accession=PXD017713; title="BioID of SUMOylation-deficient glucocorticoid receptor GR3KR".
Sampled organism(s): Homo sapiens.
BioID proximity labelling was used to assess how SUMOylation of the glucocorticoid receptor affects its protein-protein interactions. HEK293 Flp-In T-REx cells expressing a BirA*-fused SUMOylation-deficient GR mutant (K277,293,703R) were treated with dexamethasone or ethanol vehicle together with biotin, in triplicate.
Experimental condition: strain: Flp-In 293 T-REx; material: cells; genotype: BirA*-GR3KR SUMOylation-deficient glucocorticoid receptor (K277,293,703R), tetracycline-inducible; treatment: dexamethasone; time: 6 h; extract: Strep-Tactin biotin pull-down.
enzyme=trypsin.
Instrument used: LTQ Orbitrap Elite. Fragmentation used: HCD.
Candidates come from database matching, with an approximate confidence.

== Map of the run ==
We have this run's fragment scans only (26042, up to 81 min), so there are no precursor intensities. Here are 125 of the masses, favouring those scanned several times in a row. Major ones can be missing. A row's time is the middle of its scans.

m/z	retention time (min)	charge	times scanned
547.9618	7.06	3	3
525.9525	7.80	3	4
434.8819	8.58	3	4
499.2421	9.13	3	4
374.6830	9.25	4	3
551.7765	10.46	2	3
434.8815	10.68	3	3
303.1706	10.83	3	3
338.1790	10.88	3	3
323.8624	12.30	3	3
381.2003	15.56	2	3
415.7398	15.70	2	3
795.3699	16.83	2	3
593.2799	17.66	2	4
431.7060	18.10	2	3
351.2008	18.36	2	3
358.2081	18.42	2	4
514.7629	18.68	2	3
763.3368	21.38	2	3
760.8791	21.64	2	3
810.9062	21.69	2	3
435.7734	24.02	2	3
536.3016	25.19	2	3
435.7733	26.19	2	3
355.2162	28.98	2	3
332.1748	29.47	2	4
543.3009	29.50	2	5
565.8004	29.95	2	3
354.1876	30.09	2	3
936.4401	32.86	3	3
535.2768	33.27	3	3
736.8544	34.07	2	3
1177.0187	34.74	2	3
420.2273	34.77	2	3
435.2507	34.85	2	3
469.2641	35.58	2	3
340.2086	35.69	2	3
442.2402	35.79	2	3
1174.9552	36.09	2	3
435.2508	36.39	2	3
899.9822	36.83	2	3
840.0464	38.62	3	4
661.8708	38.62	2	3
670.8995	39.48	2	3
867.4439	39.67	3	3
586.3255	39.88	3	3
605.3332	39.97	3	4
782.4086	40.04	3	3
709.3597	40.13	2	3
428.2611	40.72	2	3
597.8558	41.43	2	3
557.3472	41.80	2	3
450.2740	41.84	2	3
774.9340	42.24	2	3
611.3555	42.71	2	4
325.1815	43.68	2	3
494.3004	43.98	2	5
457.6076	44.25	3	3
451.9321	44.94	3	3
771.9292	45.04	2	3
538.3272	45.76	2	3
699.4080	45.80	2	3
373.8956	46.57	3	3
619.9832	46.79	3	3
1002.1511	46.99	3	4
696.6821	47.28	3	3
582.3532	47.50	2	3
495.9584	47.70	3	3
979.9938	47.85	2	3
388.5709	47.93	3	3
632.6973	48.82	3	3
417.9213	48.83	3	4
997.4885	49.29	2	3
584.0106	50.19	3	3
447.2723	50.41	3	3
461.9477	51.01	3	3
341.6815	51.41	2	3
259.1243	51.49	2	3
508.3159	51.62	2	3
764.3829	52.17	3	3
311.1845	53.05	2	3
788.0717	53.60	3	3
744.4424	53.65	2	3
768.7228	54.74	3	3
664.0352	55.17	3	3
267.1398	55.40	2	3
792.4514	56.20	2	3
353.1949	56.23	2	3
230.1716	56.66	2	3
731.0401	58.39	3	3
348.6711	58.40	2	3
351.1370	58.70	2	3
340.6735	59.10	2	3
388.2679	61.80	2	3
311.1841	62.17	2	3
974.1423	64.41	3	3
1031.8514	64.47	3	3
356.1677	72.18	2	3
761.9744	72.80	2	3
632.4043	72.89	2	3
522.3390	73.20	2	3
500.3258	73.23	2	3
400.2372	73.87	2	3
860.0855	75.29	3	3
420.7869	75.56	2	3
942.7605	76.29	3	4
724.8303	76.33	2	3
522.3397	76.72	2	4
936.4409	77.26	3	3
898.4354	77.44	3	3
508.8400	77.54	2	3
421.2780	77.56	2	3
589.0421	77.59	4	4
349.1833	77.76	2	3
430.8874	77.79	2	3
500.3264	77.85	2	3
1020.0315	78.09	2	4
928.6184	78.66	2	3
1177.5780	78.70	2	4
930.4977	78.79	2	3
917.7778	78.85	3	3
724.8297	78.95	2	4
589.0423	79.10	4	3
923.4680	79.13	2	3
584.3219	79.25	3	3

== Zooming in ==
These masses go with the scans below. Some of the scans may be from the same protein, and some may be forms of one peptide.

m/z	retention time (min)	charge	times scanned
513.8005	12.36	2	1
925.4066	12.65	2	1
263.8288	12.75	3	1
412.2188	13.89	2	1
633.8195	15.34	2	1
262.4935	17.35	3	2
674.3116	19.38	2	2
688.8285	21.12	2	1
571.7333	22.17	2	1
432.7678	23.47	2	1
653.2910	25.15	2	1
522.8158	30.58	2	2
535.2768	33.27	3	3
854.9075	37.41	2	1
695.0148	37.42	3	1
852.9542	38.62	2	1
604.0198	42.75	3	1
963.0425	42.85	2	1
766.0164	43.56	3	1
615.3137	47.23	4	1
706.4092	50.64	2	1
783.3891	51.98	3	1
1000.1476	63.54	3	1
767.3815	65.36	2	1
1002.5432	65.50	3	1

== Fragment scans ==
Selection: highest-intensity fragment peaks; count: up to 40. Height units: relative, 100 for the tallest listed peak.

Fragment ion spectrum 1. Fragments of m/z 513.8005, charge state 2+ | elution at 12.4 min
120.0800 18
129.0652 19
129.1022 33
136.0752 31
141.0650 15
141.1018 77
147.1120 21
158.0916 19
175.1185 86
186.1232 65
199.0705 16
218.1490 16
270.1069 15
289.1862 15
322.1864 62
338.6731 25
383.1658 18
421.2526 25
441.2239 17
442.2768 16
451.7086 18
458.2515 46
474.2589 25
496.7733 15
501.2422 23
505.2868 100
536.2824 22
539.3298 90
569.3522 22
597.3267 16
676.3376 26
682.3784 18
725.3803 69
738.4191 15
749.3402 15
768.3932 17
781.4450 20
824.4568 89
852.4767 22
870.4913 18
Plausible peptides: {"[+57.0215]-KVQRPWR": "65%"}
Source protein: Propionyl-CoA carboxylase beta chain, mitochondrial (PCCB, P05166), if the peptide is right
Fragment annotation:
ion	m/z
y1	175.1185
y3	458.2515
b1	186.1232
b4	569.3522
b6	852.4767
y1-NH3	158.0916
y3-NH3	441.2239
y4-NH3	597.3267
y5-NH3	725.3803
y6-NH3	824.4568
prec-NH3^2	505.2868

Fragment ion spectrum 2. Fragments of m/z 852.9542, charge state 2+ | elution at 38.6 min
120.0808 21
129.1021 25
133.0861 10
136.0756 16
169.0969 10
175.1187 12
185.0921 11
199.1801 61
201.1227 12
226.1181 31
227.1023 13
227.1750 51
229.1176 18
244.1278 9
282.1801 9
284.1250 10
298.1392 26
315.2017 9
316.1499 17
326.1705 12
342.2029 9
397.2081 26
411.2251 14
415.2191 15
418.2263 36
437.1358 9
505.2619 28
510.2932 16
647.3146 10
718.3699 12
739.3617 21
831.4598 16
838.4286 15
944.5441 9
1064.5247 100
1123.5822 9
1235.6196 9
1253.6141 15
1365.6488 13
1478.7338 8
Plausible peptides: {"IIIDSVPEVSFSPSSK": "90%"}
Source protein: Zinc fingers and homeoboxes protein 3 (ZHX3, Q9H4I2)
Fragment annotation:
ion	m/z
y4	418.2263
y5	505.2619
y7	739.3617
y8	838.4286
y10	1064.5247
y13	1365.6488
y14	1478.7338
b2	227.1750
y1-H2O	129.1021
a2	199.1801
internal-SP	185.0921
internal-ID-CO	201.1227
internal-PE	227.1023
internal-ID	229.1176
internal-IDS-H2O	298.1392
internal-IDS	316.1499
internal-VPE	326.1705
internal-IID	342.2029
internal-IDSV	415.2191
F immonium	120.0808

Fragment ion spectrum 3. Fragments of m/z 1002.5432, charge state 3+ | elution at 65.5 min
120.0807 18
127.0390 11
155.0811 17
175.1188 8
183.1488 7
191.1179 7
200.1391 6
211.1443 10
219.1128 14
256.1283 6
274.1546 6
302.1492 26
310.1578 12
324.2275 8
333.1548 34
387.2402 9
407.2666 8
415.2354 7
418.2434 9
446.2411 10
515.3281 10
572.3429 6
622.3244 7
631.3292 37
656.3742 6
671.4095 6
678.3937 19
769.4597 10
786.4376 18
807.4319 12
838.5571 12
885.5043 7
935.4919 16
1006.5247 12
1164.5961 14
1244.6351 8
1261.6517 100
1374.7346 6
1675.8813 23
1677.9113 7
Plausible peptides: {"AFNIPLITFVDVPGFLPGTAQEYGGIIR": "99%"}
Source protein: Propionyl-CoA carboxylase beta chain, mitochondrial (PCCB, P05166)
Fragment annotation:
ion	m/z
y1	175.1188
y5	515.3281
y6	678.3937
y7	807.4319
y8	935.4919
y9	1006.5247
y11	1164.5961
y12	1261.6517
y12^2	631.3292
y13	1374.7346
y16	1675.8813
b2	219.1128
b3	333.1548
b4	446.2411
b6	656.3742
b7	769.4597
y12-NH3	1244.6351
y12-H2O^2	622.3244
a2	191.1179
a4	418.2434
internal-PG	155.0811
internal-IP-CO	183.1488
internal-IP	211.1443
internal-PGT	256.1283
internal-PGF	302.1492
internal-IPL	324.2275
internal-PGFL	415.2354
internal-PLITF	572.3429
internal-PLITFV	671.4095
F immonium	120.0807

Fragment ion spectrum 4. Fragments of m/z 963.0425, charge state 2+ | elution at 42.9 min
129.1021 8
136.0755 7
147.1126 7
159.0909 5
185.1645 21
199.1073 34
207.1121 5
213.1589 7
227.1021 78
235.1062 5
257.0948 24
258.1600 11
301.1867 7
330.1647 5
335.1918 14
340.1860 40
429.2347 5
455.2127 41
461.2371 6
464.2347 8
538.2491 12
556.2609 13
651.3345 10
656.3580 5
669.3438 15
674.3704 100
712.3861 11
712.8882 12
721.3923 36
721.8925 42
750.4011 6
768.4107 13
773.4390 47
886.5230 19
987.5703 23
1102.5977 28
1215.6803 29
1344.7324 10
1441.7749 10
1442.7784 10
Plausible peptides: {"DRLVPELDTIVPLESTK": "90%"}
Source protein: Propionyl-CoA carboxylase beta chain, mitochondrial (PCCB, P05166)
Fragment annotation:
ion	m/z
y1	147.1126
y3	335.1918
y4	464.2347
y6	674.3704
y7	773.4390
y8	886.5230
y9	987.5703
y10	1102.5977
y11	1215.6803
y12	1344.7324
y13	1441.7749
y13^2	721.3923
y1-H2O	129.1021
y6-H2O	656.3580
y13-H2O^2	712.3861
b8-NH3^2	461.2371
internal-LV-CO	185.1645
internal-PE-CO	199.1073
internal-LV	213.1589
internal-PE	227.1021
internal-LDT	330.1647
internal-PEL	340.1860
internal-DTIV	429.2347
internal-PELD	455.2127
internal-PELDT	556.2609
internal-PELDTI	669.3438
y13-H2O^2 isotope	712.8882
y13^2 isotope	721.8925
y13 isotope	1442.7784

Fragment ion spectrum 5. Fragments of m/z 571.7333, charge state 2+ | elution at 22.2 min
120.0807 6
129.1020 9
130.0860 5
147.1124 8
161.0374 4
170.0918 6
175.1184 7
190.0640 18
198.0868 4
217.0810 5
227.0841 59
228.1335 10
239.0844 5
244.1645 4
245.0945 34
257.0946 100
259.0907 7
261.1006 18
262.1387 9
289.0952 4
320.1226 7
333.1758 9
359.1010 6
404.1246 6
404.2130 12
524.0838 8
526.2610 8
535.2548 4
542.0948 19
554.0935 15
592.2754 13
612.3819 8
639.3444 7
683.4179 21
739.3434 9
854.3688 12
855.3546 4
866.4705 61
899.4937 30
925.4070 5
Plausible peptides: {"[+57.0215]-C[+57.0215]ADFGMAADK": "75%"}
Source protein: Propionyl-CoA carboxylase beta chain, mitochondrial (PCCB, P05166), if the peptide is right
Fragment annotation:
ion	m/z
y1	147.1124
y2	262.1387
y3	333.1758
y4	404.2130
y5	535.2548
y6	592.2754
y7	739.3434
y8	854.3688
y9	925.4070
b2	289.0952
b3	404.1246
y1-H2O	129.1020
y1-NH3	130.0860
a1	190.0640
a2	261.1006
internal-DFG	320.1226
F immonium	120.0807

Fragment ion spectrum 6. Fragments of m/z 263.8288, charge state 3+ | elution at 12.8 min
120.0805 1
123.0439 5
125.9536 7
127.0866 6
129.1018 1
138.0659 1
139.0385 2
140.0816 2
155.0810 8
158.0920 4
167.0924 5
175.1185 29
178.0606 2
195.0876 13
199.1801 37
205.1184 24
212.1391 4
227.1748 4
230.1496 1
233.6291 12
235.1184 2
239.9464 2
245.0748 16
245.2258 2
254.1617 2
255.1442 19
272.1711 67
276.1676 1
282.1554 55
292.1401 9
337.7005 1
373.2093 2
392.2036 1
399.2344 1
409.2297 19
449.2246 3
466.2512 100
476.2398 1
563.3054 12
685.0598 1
Plausible peptides: {"LLPGHPR": "99%"}
Source protein: Structural maintenance of chromosomes flexible hinge domain-containing protein 1 (SMCHD1, A6NHR9)
Fragment annotation:
ion	m/z
y1	175.1185
y2	272.1711
y3	409.2297
y3^2	205.1184
y4	466.2512
y4^2	233.6291
y5	563.3054
y5^2	282.1554
b2	227.1748
y1-NH3	158.0920
y2-H2O	254.1617
y2-NH3	255.1442
y3-NH3	392.2036
y4-NH3	449.2246
a2	199.1801
internal-PG-CO	127.0866
internal-PG	155.0810
internal-GH-CO	167.0924
internal-GH	195.0876
internal-HP	235.1184
internal-PGH	292.1401

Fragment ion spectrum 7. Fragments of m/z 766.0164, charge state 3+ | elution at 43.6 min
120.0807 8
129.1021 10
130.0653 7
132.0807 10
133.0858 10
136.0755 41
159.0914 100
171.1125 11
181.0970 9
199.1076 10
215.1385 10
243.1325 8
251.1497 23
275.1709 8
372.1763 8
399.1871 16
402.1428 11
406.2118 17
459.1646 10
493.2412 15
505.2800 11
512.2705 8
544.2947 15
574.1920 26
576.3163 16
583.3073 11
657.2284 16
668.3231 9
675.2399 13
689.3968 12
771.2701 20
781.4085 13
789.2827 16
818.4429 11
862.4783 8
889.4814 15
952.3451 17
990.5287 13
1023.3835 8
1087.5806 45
Plausible peptides: {"HLC[+47.9847]GDTNYAWPTAEIAVMGAK": "90%"}
Source protein: Propionyl-CoA carboxylase beta chain, mitochondrial (PCCB, P05166)
Fragment annotation:
ion	m/z
y3	275.1709
y4	406.2118
y5	505.2800
y6	576.3163
y7	689.3968
y8	818.4429
y9	889.4814
y10	990.5287
y11	1087.5806
y11^2	544.2947
b2	251.1497
b3	402.1428
b4	459.1646
b5	574.1920
b6	675.2399
b7	789.2827
b8	952.3451
b9	1023.3835
y1-H2O	129.1021
b6-H2O	657.2284
b7-H2O	771.2701
internal-AV	171.1125
internal-PT-H2O	181.0970
internal-PT	199.1076
internal-EI-CO	215.1385
internal-EI	243.1325
internal-PTAE	399.1871
internal-PTAEI	512.2705
internal-PTAEIA	583.3073
Y immonium	136.0755
W immonium	159.0914

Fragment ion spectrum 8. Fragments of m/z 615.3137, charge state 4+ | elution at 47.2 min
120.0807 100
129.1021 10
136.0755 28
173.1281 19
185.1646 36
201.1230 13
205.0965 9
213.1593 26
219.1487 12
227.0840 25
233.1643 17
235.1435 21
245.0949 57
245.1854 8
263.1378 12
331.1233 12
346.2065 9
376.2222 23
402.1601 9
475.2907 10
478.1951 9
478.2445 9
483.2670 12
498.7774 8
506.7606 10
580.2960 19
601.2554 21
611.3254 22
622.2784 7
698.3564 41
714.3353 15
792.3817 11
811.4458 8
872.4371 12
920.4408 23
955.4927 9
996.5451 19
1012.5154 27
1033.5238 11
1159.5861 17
Plausible peptides: {"LVYVFSQDFTVFGGSLSGAHAQK": "99%"}
Source protein: Propionyl-CoA carboxylase beta chain, mitochondrial (PCCB, P05166)
Fragment annotation:
ion	m/z
y3	346.2065
y4	483.2670
y6	611.3254
y7	698.3564
y8	811.4458
y10	955.4927
y11	1012.5154
y11^2	506.7606
y12	1159.5861
y12^2	580.2960
b2	213.1593
b3	376.2222
b4	475.2907
y1-H2O	129.1021
a2	185.1646
internal-TV-CO	173.1281
internal-TV	201.1230
internal-FG	205.0965
internal-VY-CO	235.1435
internal-VY	263.1378
internal-SQD	331.1233
internal-FSQD	478.1951
F immonium	120.0807
Y immonium	136.0755

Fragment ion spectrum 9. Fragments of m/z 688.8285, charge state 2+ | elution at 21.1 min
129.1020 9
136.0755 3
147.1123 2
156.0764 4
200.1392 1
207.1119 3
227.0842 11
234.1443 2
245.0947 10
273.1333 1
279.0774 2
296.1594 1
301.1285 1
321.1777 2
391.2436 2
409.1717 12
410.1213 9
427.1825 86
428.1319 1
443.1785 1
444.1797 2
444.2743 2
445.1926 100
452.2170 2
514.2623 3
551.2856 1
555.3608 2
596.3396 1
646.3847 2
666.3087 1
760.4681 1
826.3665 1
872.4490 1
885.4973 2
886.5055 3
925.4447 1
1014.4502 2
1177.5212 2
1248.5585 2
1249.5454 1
Plausible peptides: {"KAYGGAYDVMSSK": "90%"}
Source protein: Propionyl-CoA carboxylase beta chain, mitochondrial (PCCB, P05166)
Fragment annotation:
ion	m/z
y1	147.1123
y2	234.1443
y3	321.1777
y4	452.2170
y5	551.2856
y6	666.3087
y10	1014.4502
y11	1177.5212
y12	1248.5585
b2	200.1392
b8	826.3665
b9	925.4447
y1-H2O	129.1020
Y immonium	136.0755

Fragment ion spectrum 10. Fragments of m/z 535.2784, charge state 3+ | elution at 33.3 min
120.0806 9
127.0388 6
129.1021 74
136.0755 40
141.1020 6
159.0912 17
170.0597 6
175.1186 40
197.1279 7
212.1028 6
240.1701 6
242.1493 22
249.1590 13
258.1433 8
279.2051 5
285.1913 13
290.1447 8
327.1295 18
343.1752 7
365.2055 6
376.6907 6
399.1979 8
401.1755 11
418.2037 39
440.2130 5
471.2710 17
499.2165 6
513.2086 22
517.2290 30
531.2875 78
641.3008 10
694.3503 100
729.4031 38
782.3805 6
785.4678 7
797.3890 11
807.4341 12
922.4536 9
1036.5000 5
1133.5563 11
Plausible peptides: {"RASRNPVESAM[+15.9949]ELK": "60%"}
Source protein: Cysteine-rich protein 2-binding protein (KAT14, Q9H8E8), if the peptide is right
Fragment annotation:
ion	m/z
y6	694.3503
y8	922.4536
y10	1133.5563
b4	471.2710
y1-H2O	129.1021

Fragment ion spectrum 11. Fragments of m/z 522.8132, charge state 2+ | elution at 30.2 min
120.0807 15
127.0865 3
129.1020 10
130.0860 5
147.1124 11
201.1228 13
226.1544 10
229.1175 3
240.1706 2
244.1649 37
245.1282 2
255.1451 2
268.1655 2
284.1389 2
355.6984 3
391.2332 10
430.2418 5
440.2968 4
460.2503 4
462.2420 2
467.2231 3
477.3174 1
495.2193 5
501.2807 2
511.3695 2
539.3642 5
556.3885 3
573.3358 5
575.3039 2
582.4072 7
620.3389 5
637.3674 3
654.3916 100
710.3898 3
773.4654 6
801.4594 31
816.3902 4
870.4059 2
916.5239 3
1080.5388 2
Plausible peptides: {"LKALNNFPK": "85%"}
Source protein: Sodium/hydrogen exchanger 11 (SLC9C2, Q5TAH2)
Fragment annotation:
ion	m/z
y1	147.1124
y2	244.1649
y3	391.2332
b6	654.3916
b7	801.4594
y1-H2O	129.1020
y1-NH3	130.0860
y2-H2O	226.1544
b6-NH3	637.3674
a7	773.4654
internal-FP	245.1282
F immonium	120.0807

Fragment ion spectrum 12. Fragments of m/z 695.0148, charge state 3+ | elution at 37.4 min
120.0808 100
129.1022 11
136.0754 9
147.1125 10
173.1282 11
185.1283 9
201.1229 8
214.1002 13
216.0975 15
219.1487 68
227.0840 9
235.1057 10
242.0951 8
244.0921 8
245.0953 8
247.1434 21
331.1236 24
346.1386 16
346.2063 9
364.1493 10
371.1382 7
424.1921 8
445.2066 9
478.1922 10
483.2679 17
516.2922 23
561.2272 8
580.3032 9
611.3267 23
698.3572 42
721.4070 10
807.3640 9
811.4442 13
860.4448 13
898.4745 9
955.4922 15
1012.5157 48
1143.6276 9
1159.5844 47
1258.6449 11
Against scan 8, this peptide measures about 375.20 Da lighter. The peaks in common include scan 8's y4, y6, y7, y8, y10, y11, y12 and y12^2.
Plausible peptides: {"VFSQDFTVFGGSLSGAHAQK": "99%"}
Source protein: Propionyl-CoA carboxylase beta chain, mitochondrial (PCCB, P05166)
Fragment annotation:
ion	m/z
y1	147.1125
y3	346.2063
y4	483.2679
y6	611.3267
y7	698.3572
y8	811.4442
y9	898.4745
y10	955.4922
y11	1012.5157
y12	1159.5844
y12^2	580.3032
y13	1258.6449
b2	247.1434
y1-H2O	129.1022
b4-NH3	445.2066
b7-H2O	807.3640
a2	219.1487
internal-TV-CO	173.1282
internal-TV	201.1229
internal-SQ	216.0975
internal-FS	235.1057
internal-QD	244.0921
internal-SQD	331.1236
internal-DFT-H2O	346.1386
internal-DFT	364.1493
internal-FSQD	478.1922
F immonium	120.0808

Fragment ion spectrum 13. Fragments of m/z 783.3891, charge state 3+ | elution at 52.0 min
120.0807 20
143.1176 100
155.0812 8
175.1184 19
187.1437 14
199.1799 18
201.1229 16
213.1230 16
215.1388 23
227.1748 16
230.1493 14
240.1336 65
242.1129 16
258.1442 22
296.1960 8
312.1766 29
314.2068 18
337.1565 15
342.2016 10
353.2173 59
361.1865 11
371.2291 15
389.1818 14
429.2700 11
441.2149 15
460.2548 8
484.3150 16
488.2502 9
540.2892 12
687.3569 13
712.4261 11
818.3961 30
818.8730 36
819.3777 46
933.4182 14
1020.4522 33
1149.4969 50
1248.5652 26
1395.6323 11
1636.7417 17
Plausible peptides: {"[+57.0215]-ISLLLDPGSFVESDMFVEHR": "70%"}
Source protein: Propionyl-CoA carboxylase beta chain, mitochondrial (PCCB, P05166), if the peptide is right
Fragment annotation:
ion	m/z
y1	175.1184
y2	312.1766
y3	441.2149
y4	540.2892
y5	687.3569
y6	818.3961
y7	933.4182
y8	1020.4522
y9	1149.4969
y10	1248.5652
y11	1395.6323
y14	1636.7417
y14^2	818.8730
b2	258.1442
b3	371.2291
b4	484.3150
b6	712.4261
b2-H2O	240.1336
b3-H2O	353.2173
a1	143.1176
a2	230.1493
internal-PG	155.0812
internal-LL-CO	199.1799
internal-SL	201.1229
internal-LL	227.1748
internal-PGS	242.1129
internal-SLL-H2O	296.1960
internal-SLL	314.2068
internal-LLD	342.2016
internal-PGSF	389.1818
internal-PGSFV	488.2502
F immonium	120.0807
y14^2 isotope	819.3777

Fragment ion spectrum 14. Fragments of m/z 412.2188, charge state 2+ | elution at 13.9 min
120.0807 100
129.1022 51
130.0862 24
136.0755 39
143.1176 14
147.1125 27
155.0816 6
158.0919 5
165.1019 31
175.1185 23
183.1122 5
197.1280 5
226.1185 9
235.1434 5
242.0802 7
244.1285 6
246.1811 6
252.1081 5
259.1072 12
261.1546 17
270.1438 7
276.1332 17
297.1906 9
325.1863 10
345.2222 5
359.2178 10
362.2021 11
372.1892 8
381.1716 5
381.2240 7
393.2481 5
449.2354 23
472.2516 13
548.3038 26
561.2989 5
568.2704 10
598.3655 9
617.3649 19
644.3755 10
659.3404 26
Plausible peptides: {"FQVSTNK": "98%"}
Source protein: Structural maintenance of chromosomes flexible hinge domain-containing protein 1 (SMCHD1, A6NHR9)
Fragment annotation:
ion	m/z
y1	147.1125
y2	261.1546
y3	362.2021
y4	449.2354
y5	548.3038
b2	276.1332
y1-H2O	129.1022
y1-NH3	130.0862
y2-NH3	244.1285
y6-NH3	659.3404
b2-NH3	259.1072
F immonium	120.0807

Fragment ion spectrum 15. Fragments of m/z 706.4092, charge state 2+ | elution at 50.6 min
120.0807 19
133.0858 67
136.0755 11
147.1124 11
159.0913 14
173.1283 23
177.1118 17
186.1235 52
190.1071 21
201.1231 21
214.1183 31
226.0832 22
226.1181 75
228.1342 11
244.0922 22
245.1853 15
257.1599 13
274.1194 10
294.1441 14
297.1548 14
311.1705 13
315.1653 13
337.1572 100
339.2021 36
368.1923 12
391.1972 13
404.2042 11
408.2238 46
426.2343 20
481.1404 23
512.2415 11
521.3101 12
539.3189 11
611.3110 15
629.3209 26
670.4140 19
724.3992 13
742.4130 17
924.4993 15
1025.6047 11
Plausible peptides: {"NVTASGVIPQISLI": "90%"}
Source protein: Propionyl-CoA carboxylase beta chain, mitochondrial (PCCB, P05166)
Fragment annotation:
ion	m/z
y2	245.1853
y6	670.4140
b2	214.1183
b3	315.1653
b7	629.3209
b8	742.4130
b3-H2O	297.1548
b4-H2O	368.1923
b6-H2O	512.2415
b7-H2O	611.3110
b8-H2O	724.3992
a2	186.1235
internal-IPQ	339.2021
internal-PQIS	426.2343
internal-PQISL	539.3189

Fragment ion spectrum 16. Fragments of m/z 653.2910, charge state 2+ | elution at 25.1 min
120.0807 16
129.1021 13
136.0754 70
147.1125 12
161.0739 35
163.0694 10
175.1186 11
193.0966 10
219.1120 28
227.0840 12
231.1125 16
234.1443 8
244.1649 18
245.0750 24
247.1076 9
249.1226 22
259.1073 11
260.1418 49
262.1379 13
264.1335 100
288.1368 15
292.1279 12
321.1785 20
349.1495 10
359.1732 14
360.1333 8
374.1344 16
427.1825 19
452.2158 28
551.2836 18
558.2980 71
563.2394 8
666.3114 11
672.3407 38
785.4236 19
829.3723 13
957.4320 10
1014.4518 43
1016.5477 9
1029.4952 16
Compared with scan 9, this peptide measures about 71.07 Da lighter. Recurring here: that scan's y1, y2, y3, y4, y5, y6 and y10.
Plausible peptides: {"[+57.0215]-AYGGAYDVMSSK": "65%"}
Source protein: Propionyl-CoA carboxylase beta chain, mitochondrial (PCCB, P05166), if the peptide is right
Fragment annotation:
ion	m/z
y1	147.1125
y2	234.1443
y3	321.1785
y4	452.2158
y5	551.2836
y6	666.3114
y7	829.3723
y9	957.4320
y10	1014.4518
b2	292.1279
b3	349.1495
y1-H2O	129.1021
a2	264.1335
Y immonium	136.0754

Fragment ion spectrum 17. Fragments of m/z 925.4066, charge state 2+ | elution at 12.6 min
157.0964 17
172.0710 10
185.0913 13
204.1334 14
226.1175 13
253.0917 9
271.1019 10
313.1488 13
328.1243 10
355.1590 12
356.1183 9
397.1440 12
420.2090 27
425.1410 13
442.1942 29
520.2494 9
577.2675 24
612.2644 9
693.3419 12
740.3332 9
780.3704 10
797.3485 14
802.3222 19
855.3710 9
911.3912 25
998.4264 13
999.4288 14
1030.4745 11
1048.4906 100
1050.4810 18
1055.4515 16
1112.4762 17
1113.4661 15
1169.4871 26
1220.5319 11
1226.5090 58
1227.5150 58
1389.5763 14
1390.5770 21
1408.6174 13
Plausible peptides: {"SPQESTGDPGNSSSVSEGK": "99%"}
Source protein: Zinc finger transcription factor Trps1 (TRPS1, Q9UHF7)
Fragment annotation:
ion	m/z
y2	204.1334
y4	420.2090
y7	693.3419
y8	780.3704
y11	1048.4906
y13	1220.5319
y15	1408.6174
b2	185.0913
b3	313.1488
b4	442.1942
b8	802.3222
y11-H2O	1030.4745
b6-H2O	612.2644
b13-H2O	1226.5090
a2	157.0964
internal-GN	172.0710
internal-PQ	226.1175
internal-PQE	355.1590
b13-H2O isotope	1227.5150

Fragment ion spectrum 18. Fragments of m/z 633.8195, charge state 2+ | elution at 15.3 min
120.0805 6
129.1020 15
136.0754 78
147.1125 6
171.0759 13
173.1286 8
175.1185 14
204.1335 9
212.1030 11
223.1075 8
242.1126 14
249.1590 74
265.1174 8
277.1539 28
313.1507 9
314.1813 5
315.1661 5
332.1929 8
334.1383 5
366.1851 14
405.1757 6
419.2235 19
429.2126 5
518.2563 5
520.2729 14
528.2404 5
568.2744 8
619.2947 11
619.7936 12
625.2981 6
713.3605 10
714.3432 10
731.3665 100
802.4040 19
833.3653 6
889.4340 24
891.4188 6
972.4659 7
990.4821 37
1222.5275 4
Plausible peptides: {"LYTSAPNTSQGK": "99%"}
Source protein: Deoxynucleotidyltransferase terminal-interacting protein 2 (DNTTIP2, Q5QJE6)
Fragment annotation:
ion	m/z
y1	147.1125
y2	204.1335
y3	332.1929
y4	419.2235
y5	520.2729
y7	731.3665
y7^2	366.1851
y8	802.4040
y9	889.4340
y10	990.4821
b2	277.1539
y1-H2O	129.1020
y3-H2O	314.1813
y3-NH3	315.1661
y7-H2O	713.3605
y7-NH3	714.3432
y10-H2O	972.4659
y11-H2O^2	568.2744
b5-H2O	518.2563
a2	249.1590
internal-PN	212.1030
internal-YT	265.1174
internal-PNT	313.1507
internal-PNTSQ	528.2404
Y immonium	136.0754

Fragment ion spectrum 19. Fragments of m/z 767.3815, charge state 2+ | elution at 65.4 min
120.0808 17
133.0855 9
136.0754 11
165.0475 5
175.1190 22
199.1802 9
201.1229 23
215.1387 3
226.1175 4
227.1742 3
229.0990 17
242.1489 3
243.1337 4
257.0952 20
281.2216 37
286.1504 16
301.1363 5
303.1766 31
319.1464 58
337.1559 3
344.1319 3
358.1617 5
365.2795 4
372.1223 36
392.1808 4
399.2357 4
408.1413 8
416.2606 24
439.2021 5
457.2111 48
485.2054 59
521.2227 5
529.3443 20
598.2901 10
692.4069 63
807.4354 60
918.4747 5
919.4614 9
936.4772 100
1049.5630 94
Plausible peptides: {"C[+39.9949]LDILEDYLIQR": "75%"}
Source protein: Chromodomain-helicase-DNA-binding protein 8 (CHD8, Q9HCK8) (or a close relative), if the peptide is right
Fragment annotation:
ion	m/z
y1	175.1190
y2	303.1766
y3	416.2606
y4	529.3443
y5	692.4069
y6	807.4354
y7	936.4772
y8	1049.5630
b2	257.0952
b3	372.1223
b4	485.2054
b5	598.2901
y2-NH3	286.1504
y3-NH3	399.2357
y7-H2O	918.4747
a2	229.0990
a4	457.2111
internal-IL-CO	199.1802
internal-LE-CO	215.1387
internal-IL	227.1742
internal-IQ	242.1489
internal-LE	243.1337
internal-LED	358.1617
internal-DYL	392.1808
internal-EDY	408.1413
internal-LEDY	521.2227
Y immonium	136.0754

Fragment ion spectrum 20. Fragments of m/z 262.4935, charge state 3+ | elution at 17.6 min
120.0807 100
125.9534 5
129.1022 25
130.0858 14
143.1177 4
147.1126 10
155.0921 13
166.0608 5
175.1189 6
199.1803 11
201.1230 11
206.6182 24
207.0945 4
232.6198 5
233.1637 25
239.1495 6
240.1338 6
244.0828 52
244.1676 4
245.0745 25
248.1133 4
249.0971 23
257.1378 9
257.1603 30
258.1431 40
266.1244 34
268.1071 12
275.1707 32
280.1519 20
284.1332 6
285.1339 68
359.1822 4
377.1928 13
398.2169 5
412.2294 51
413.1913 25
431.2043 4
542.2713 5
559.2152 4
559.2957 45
Plausible peptides: {"ILHAGFK": "35%", "LLHAGFK": "35%"}
Source protein: Bromodomain-containing protein 9 (BRD9, Q9H8M2), if the peptide is right
Fragment annotation, assuming the first:
ion	m/z
y1	147.1126
y5	559.2957
y5^2	280.1519
y1-H2O	129.1022
y1-NH3	130.0858
y5-NH3	542.2713
a2	199.1803
internal-HAG	266.1244
internal-HAGF	413.1913
F immonium	120.0807

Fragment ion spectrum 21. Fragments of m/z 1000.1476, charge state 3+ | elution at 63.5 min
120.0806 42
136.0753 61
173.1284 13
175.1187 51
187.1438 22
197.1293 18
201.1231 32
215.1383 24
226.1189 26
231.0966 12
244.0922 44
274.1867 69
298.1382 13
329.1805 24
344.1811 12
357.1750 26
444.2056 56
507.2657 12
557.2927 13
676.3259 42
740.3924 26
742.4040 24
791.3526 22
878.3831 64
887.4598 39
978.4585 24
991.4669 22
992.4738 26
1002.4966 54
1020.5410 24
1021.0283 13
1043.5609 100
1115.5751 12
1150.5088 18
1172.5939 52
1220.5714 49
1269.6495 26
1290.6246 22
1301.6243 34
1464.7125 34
Plausible peptides: {"SLQDIPPGTFVC[+57.0215]EYVGELISDSEADVR via the M+2 peak": "90%"}
Source protein: Histone-lysine N-methyltransferase EHMT1 (EHMT1, Q9H9B1)
Fragment annotation:
ion	m/z
y1	175.1187
y2	274.1867
y6	676.3259
y7	791.3526
y8	878.3831
y9	991.4669
y12	1290.6246
y22^2	1220.5714
b2	201.1231
b3	329.1805
b4	444.2056
b5	557.2927
a2	173.1284
internal-QD	244.0922
internal-LQD	357.1750
F immonium	120.0806
Y immonium	136.0753
y9 isotope	992.4738

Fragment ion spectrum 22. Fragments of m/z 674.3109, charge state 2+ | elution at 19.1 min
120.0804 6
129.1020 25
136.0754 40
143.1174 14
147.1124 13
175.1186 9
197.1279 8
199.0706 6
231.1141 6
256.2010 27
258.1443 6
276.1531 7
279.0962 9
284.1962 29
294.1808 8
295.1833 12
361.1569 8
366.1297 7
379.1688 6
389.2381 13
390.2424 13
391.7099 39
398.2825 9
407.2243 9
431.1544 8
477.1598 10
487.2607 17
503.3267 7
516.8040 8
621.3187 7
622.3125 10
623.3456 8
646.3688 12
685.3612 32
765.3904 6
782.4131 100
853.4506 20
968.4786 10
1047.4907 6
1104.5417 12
Plausible peptides: {"ESYDAPPTPSGAR": "99%"}
Source protein: ATPase WRNIP1 (WRNIP1, Q96S55)
Fragment annotation:
ion	m/z
y1	175.1186
y5	487.2607
y7	685.3612
y8	782.4131
y8^2	391.7099
y9	853.4506
y10	968.4786
y8-NH3	765.3904
b2-H2O	199.0706
b4-H2O	477.1598
internal-YD	279.0962
internal-SYD	366.1297
Y immonium	136.0754

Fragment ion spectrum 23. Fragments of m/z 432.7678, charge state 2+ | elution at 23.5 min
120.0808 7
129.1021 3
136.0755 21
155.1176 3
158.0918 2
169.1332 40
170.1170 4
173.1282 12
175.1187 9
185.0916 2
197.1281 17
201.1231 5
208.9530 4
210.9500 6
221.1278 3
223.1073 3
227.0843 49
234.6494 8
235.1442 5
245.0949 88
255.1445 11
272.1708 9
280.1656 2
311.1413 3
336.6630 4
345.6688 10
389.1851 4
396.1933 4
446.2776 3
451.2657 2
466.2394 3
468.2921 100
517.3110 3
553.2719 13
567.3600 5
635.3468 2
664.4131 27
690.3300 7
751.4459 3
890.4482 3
Plausible peptides: {"LSPVPVPR": "99%"}
Source protein: RNA-binding protein Raly (RALY, Q9UKM9)
Fragment annotation:
ion	m/z
y1	175.1187
y2	272.1708
y4	468.2921
y4^2	234.6494
y5	567.3600
y6	664.4131
y7	751.4459
b2	201.1231
y1-NH3	158.0918
y2-NH3	255.1445
y4-NH3	451.2657
b3-H2O	280.1656
a2	173.1282
Looks chimeric with: GSYVSIHSSGFR/3 at m/z 432.88, with y4 466.2394, y5 553.2719, y6 690.3300, y8 890.4482

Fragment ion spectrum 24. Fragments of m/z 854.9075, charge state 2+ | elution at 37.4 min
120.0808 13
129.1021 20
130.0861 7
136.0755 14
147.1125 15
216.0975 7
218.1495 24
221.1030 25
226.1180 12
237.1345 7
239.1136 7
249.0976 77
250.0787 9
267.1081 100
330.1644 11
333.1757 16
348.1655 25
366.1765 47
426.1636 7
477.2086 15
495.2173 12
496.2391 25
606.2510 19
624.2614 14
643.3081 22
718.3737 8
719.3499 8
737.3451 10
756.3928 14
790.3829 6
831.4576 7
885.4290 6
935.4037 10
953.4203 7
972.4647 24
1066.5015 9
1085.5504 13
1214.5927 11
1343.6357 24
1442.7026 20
Plausible peptides: {"EHVEEISELFYDAK": "99%"}
Source protein: RuvB-like 1 (RUVBL1, Q9Y265)
Fragment annotation:
ion	m/z
y1	147.1125
y2	218.1495
y3	333.1757
y4	496.2391
y5	643.3081
y6	756.3928
y7	885.4290
y8	972.4647
y9	1085.5504
y10	1214.5927
y11	1343.6357
y12	1442.7026
y13^2	790.3829
b2	267.1081
b3	366.1765
b4	495.2173
b5	624.2614
b6	737.3451
b8	953.4203
b8^2	477.2086
b9	1066.5015
y1-H2O	129.1021
y1-NH3	130.0861
b2-H2O	249.0976
b3-H2O	348.1655
b5-H2O	606.2510
b8-H2O	935.4037
a2	239.1136
internal-HV	237.1345
internal-EIS	330.1644
internal-FYD	426.1636
F immonium	120.0808
Y immonium	136.0755

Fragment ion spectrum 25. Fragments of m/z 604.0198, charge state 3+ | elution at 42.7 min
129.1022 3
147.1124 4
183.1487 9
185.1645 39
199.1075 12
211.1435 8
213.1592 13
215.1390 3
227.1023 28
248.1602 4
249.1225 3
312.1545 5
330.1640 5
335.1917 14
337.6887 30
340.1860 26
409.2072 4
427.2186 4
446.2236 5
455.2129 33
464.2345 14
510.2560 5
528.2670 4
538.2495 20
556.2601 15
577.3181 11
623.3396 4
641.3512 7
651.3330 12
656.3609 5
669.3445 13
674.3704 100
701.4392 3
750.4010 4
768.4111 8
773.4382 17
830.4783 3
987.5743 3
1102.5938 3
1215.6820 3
Compared with scan 4, the neutral mass is about 115.03 Da lighter. Shared peaks include that scan's y1, y3, y4, y6, y7, y9, y10 and y11.
Plausible peptides: {"RLVPELDTIVPLESTK": "90%"}
Source protein: Propionyl-CoA carboxylase beta chain, mitochondrial (PCCB, P05166)
Fragment annotation:
ion	m/z
y1	147.1124
y2	248.1602
y3	335.1917
y4	464.2345
y5	577.3181
y6	674.3704
y6^2	337.6887
y7	773.4382
y9	987.5743
y10	1102.5938
y11	1215.6820
y1-H2O	129.1022
y4-H2O	446.2236
y6-H2O	656.3609
internal-PL-CO	183.1487
internal-LV-CO	185.1645
internal-PE-CO	199.1075
internal-PL	211.1435
internal-LV	213.1592
internal-TI	215.1390
internal-PE	227.1023
internal-LDT-H2O	312.1545
internal-LDT	330.1640
internal-PEL	340.1860
internal-PLES	427.2186
internal-PELD	455.2129
internal-PLEST	528.2670
internal-PELDT	556.2601
internal-PELDTI	669.3445

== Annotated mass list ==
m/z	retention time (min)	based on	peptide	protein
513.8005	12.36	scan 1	[+57.0215]-KVQRPWR (uncertain)	PCCB, if the peptide is right
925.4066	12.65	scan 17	SPQESTGDPGNSSSVSEGK	TRPS1
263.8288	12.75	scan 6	LLPGHPR	SMCHD1
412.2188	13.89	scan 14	FQVSTNK	SMCHD1
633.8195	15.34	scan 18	LYTSAPNTSQGK	DNTTIP2
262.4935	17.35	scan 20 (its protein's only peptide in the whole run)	ILHAGFK (only a guess)	BRD9, if the peptide is right (rests on one peptide)
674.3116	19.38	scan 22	ESYDAPPTPSGAR	WRNIP1
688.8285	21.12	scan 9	KAYGGAYDVMSSK	PCCB
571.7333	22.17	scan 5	[+57.0215]-C[+57.0215]ADFGMAADK (uncertain)	PCCB, if the peptide is right
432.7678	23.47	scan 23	LSPVPVPR	RALY
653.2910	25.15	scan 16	[+57.0215]-AYGGAYDVMSSK (uncertain)	PCCB, if the peptide is right
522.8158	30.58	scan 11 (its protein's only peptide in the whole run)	LKALNNFPK	SLC9C2 (rests on one peptide)
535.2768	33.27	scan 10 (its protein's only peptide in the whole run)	RASRNPVESAM[+15.9949]ELK (uncertain)	KAT14, if the peptide is right (rests on one peptide)
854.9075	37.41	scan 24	EHVEEISELFYDAK	RUVBL1
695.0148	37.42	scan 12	VFSQDFTVFGGSLSGAHAQK	PCCB
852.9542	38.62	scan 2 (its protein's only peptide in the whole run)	IIIDSVPEVSFSPSSK	ZHX3 (rests on one peptide)
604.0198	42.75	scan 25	RLVPELDTIVPLESTK	PCCB
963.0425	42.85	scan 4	DRLVPELDTIVPLESTK	PCCB
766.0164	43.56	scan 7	HLC[+47.9847]GDTNYAWPTAEIAVMGAK	PCCB
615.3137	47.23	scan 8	LVYVFSQDFTVFGGSLSGAHAQK	PCCB
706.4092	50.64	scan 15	NVTASGVIPQISLI	PCCB
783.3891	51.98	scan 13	[+57.0215]-ISLLLDPGSFVESDMFVEHR (uncertain)	PCCB, if the peptide is right
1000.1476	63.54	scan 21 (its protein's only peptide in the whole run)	SLQDIPPGTFVC[+57.0215]EYVGELISDSEADVR via the M+2 peak	EHMT1 (rests on one peptide)
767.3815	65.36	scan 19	C[+39.9949]LDILEDYLIQR (uncertain)	CHD8 (or a close relative), if the peptide is right
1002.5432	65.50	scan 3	AFNIPLITFVDVPGFLPGTAQEYGGIIR	PCCB

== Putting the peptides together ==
- Scans 3, 4, 7, 8, 9, 12, 15 and 25: 8 peptides of Propionyl-CoA carboxylase beta chain, mitochondrial (PCCB, P05166). These scans cover residues 118-140, 183-196, 296-312, 383-410 and 433-466 of its 539 residues. Scans 1, 5, 13 and 16 may belong here too.
- Scans 6 and 14: 2 peptides of Structural maintenance of chromosomes flexible hinge domain-containing protein 1 (SMCHD1, A6NHR9). These scans cover residues 519-525 and 922-928 of its 2005 residues.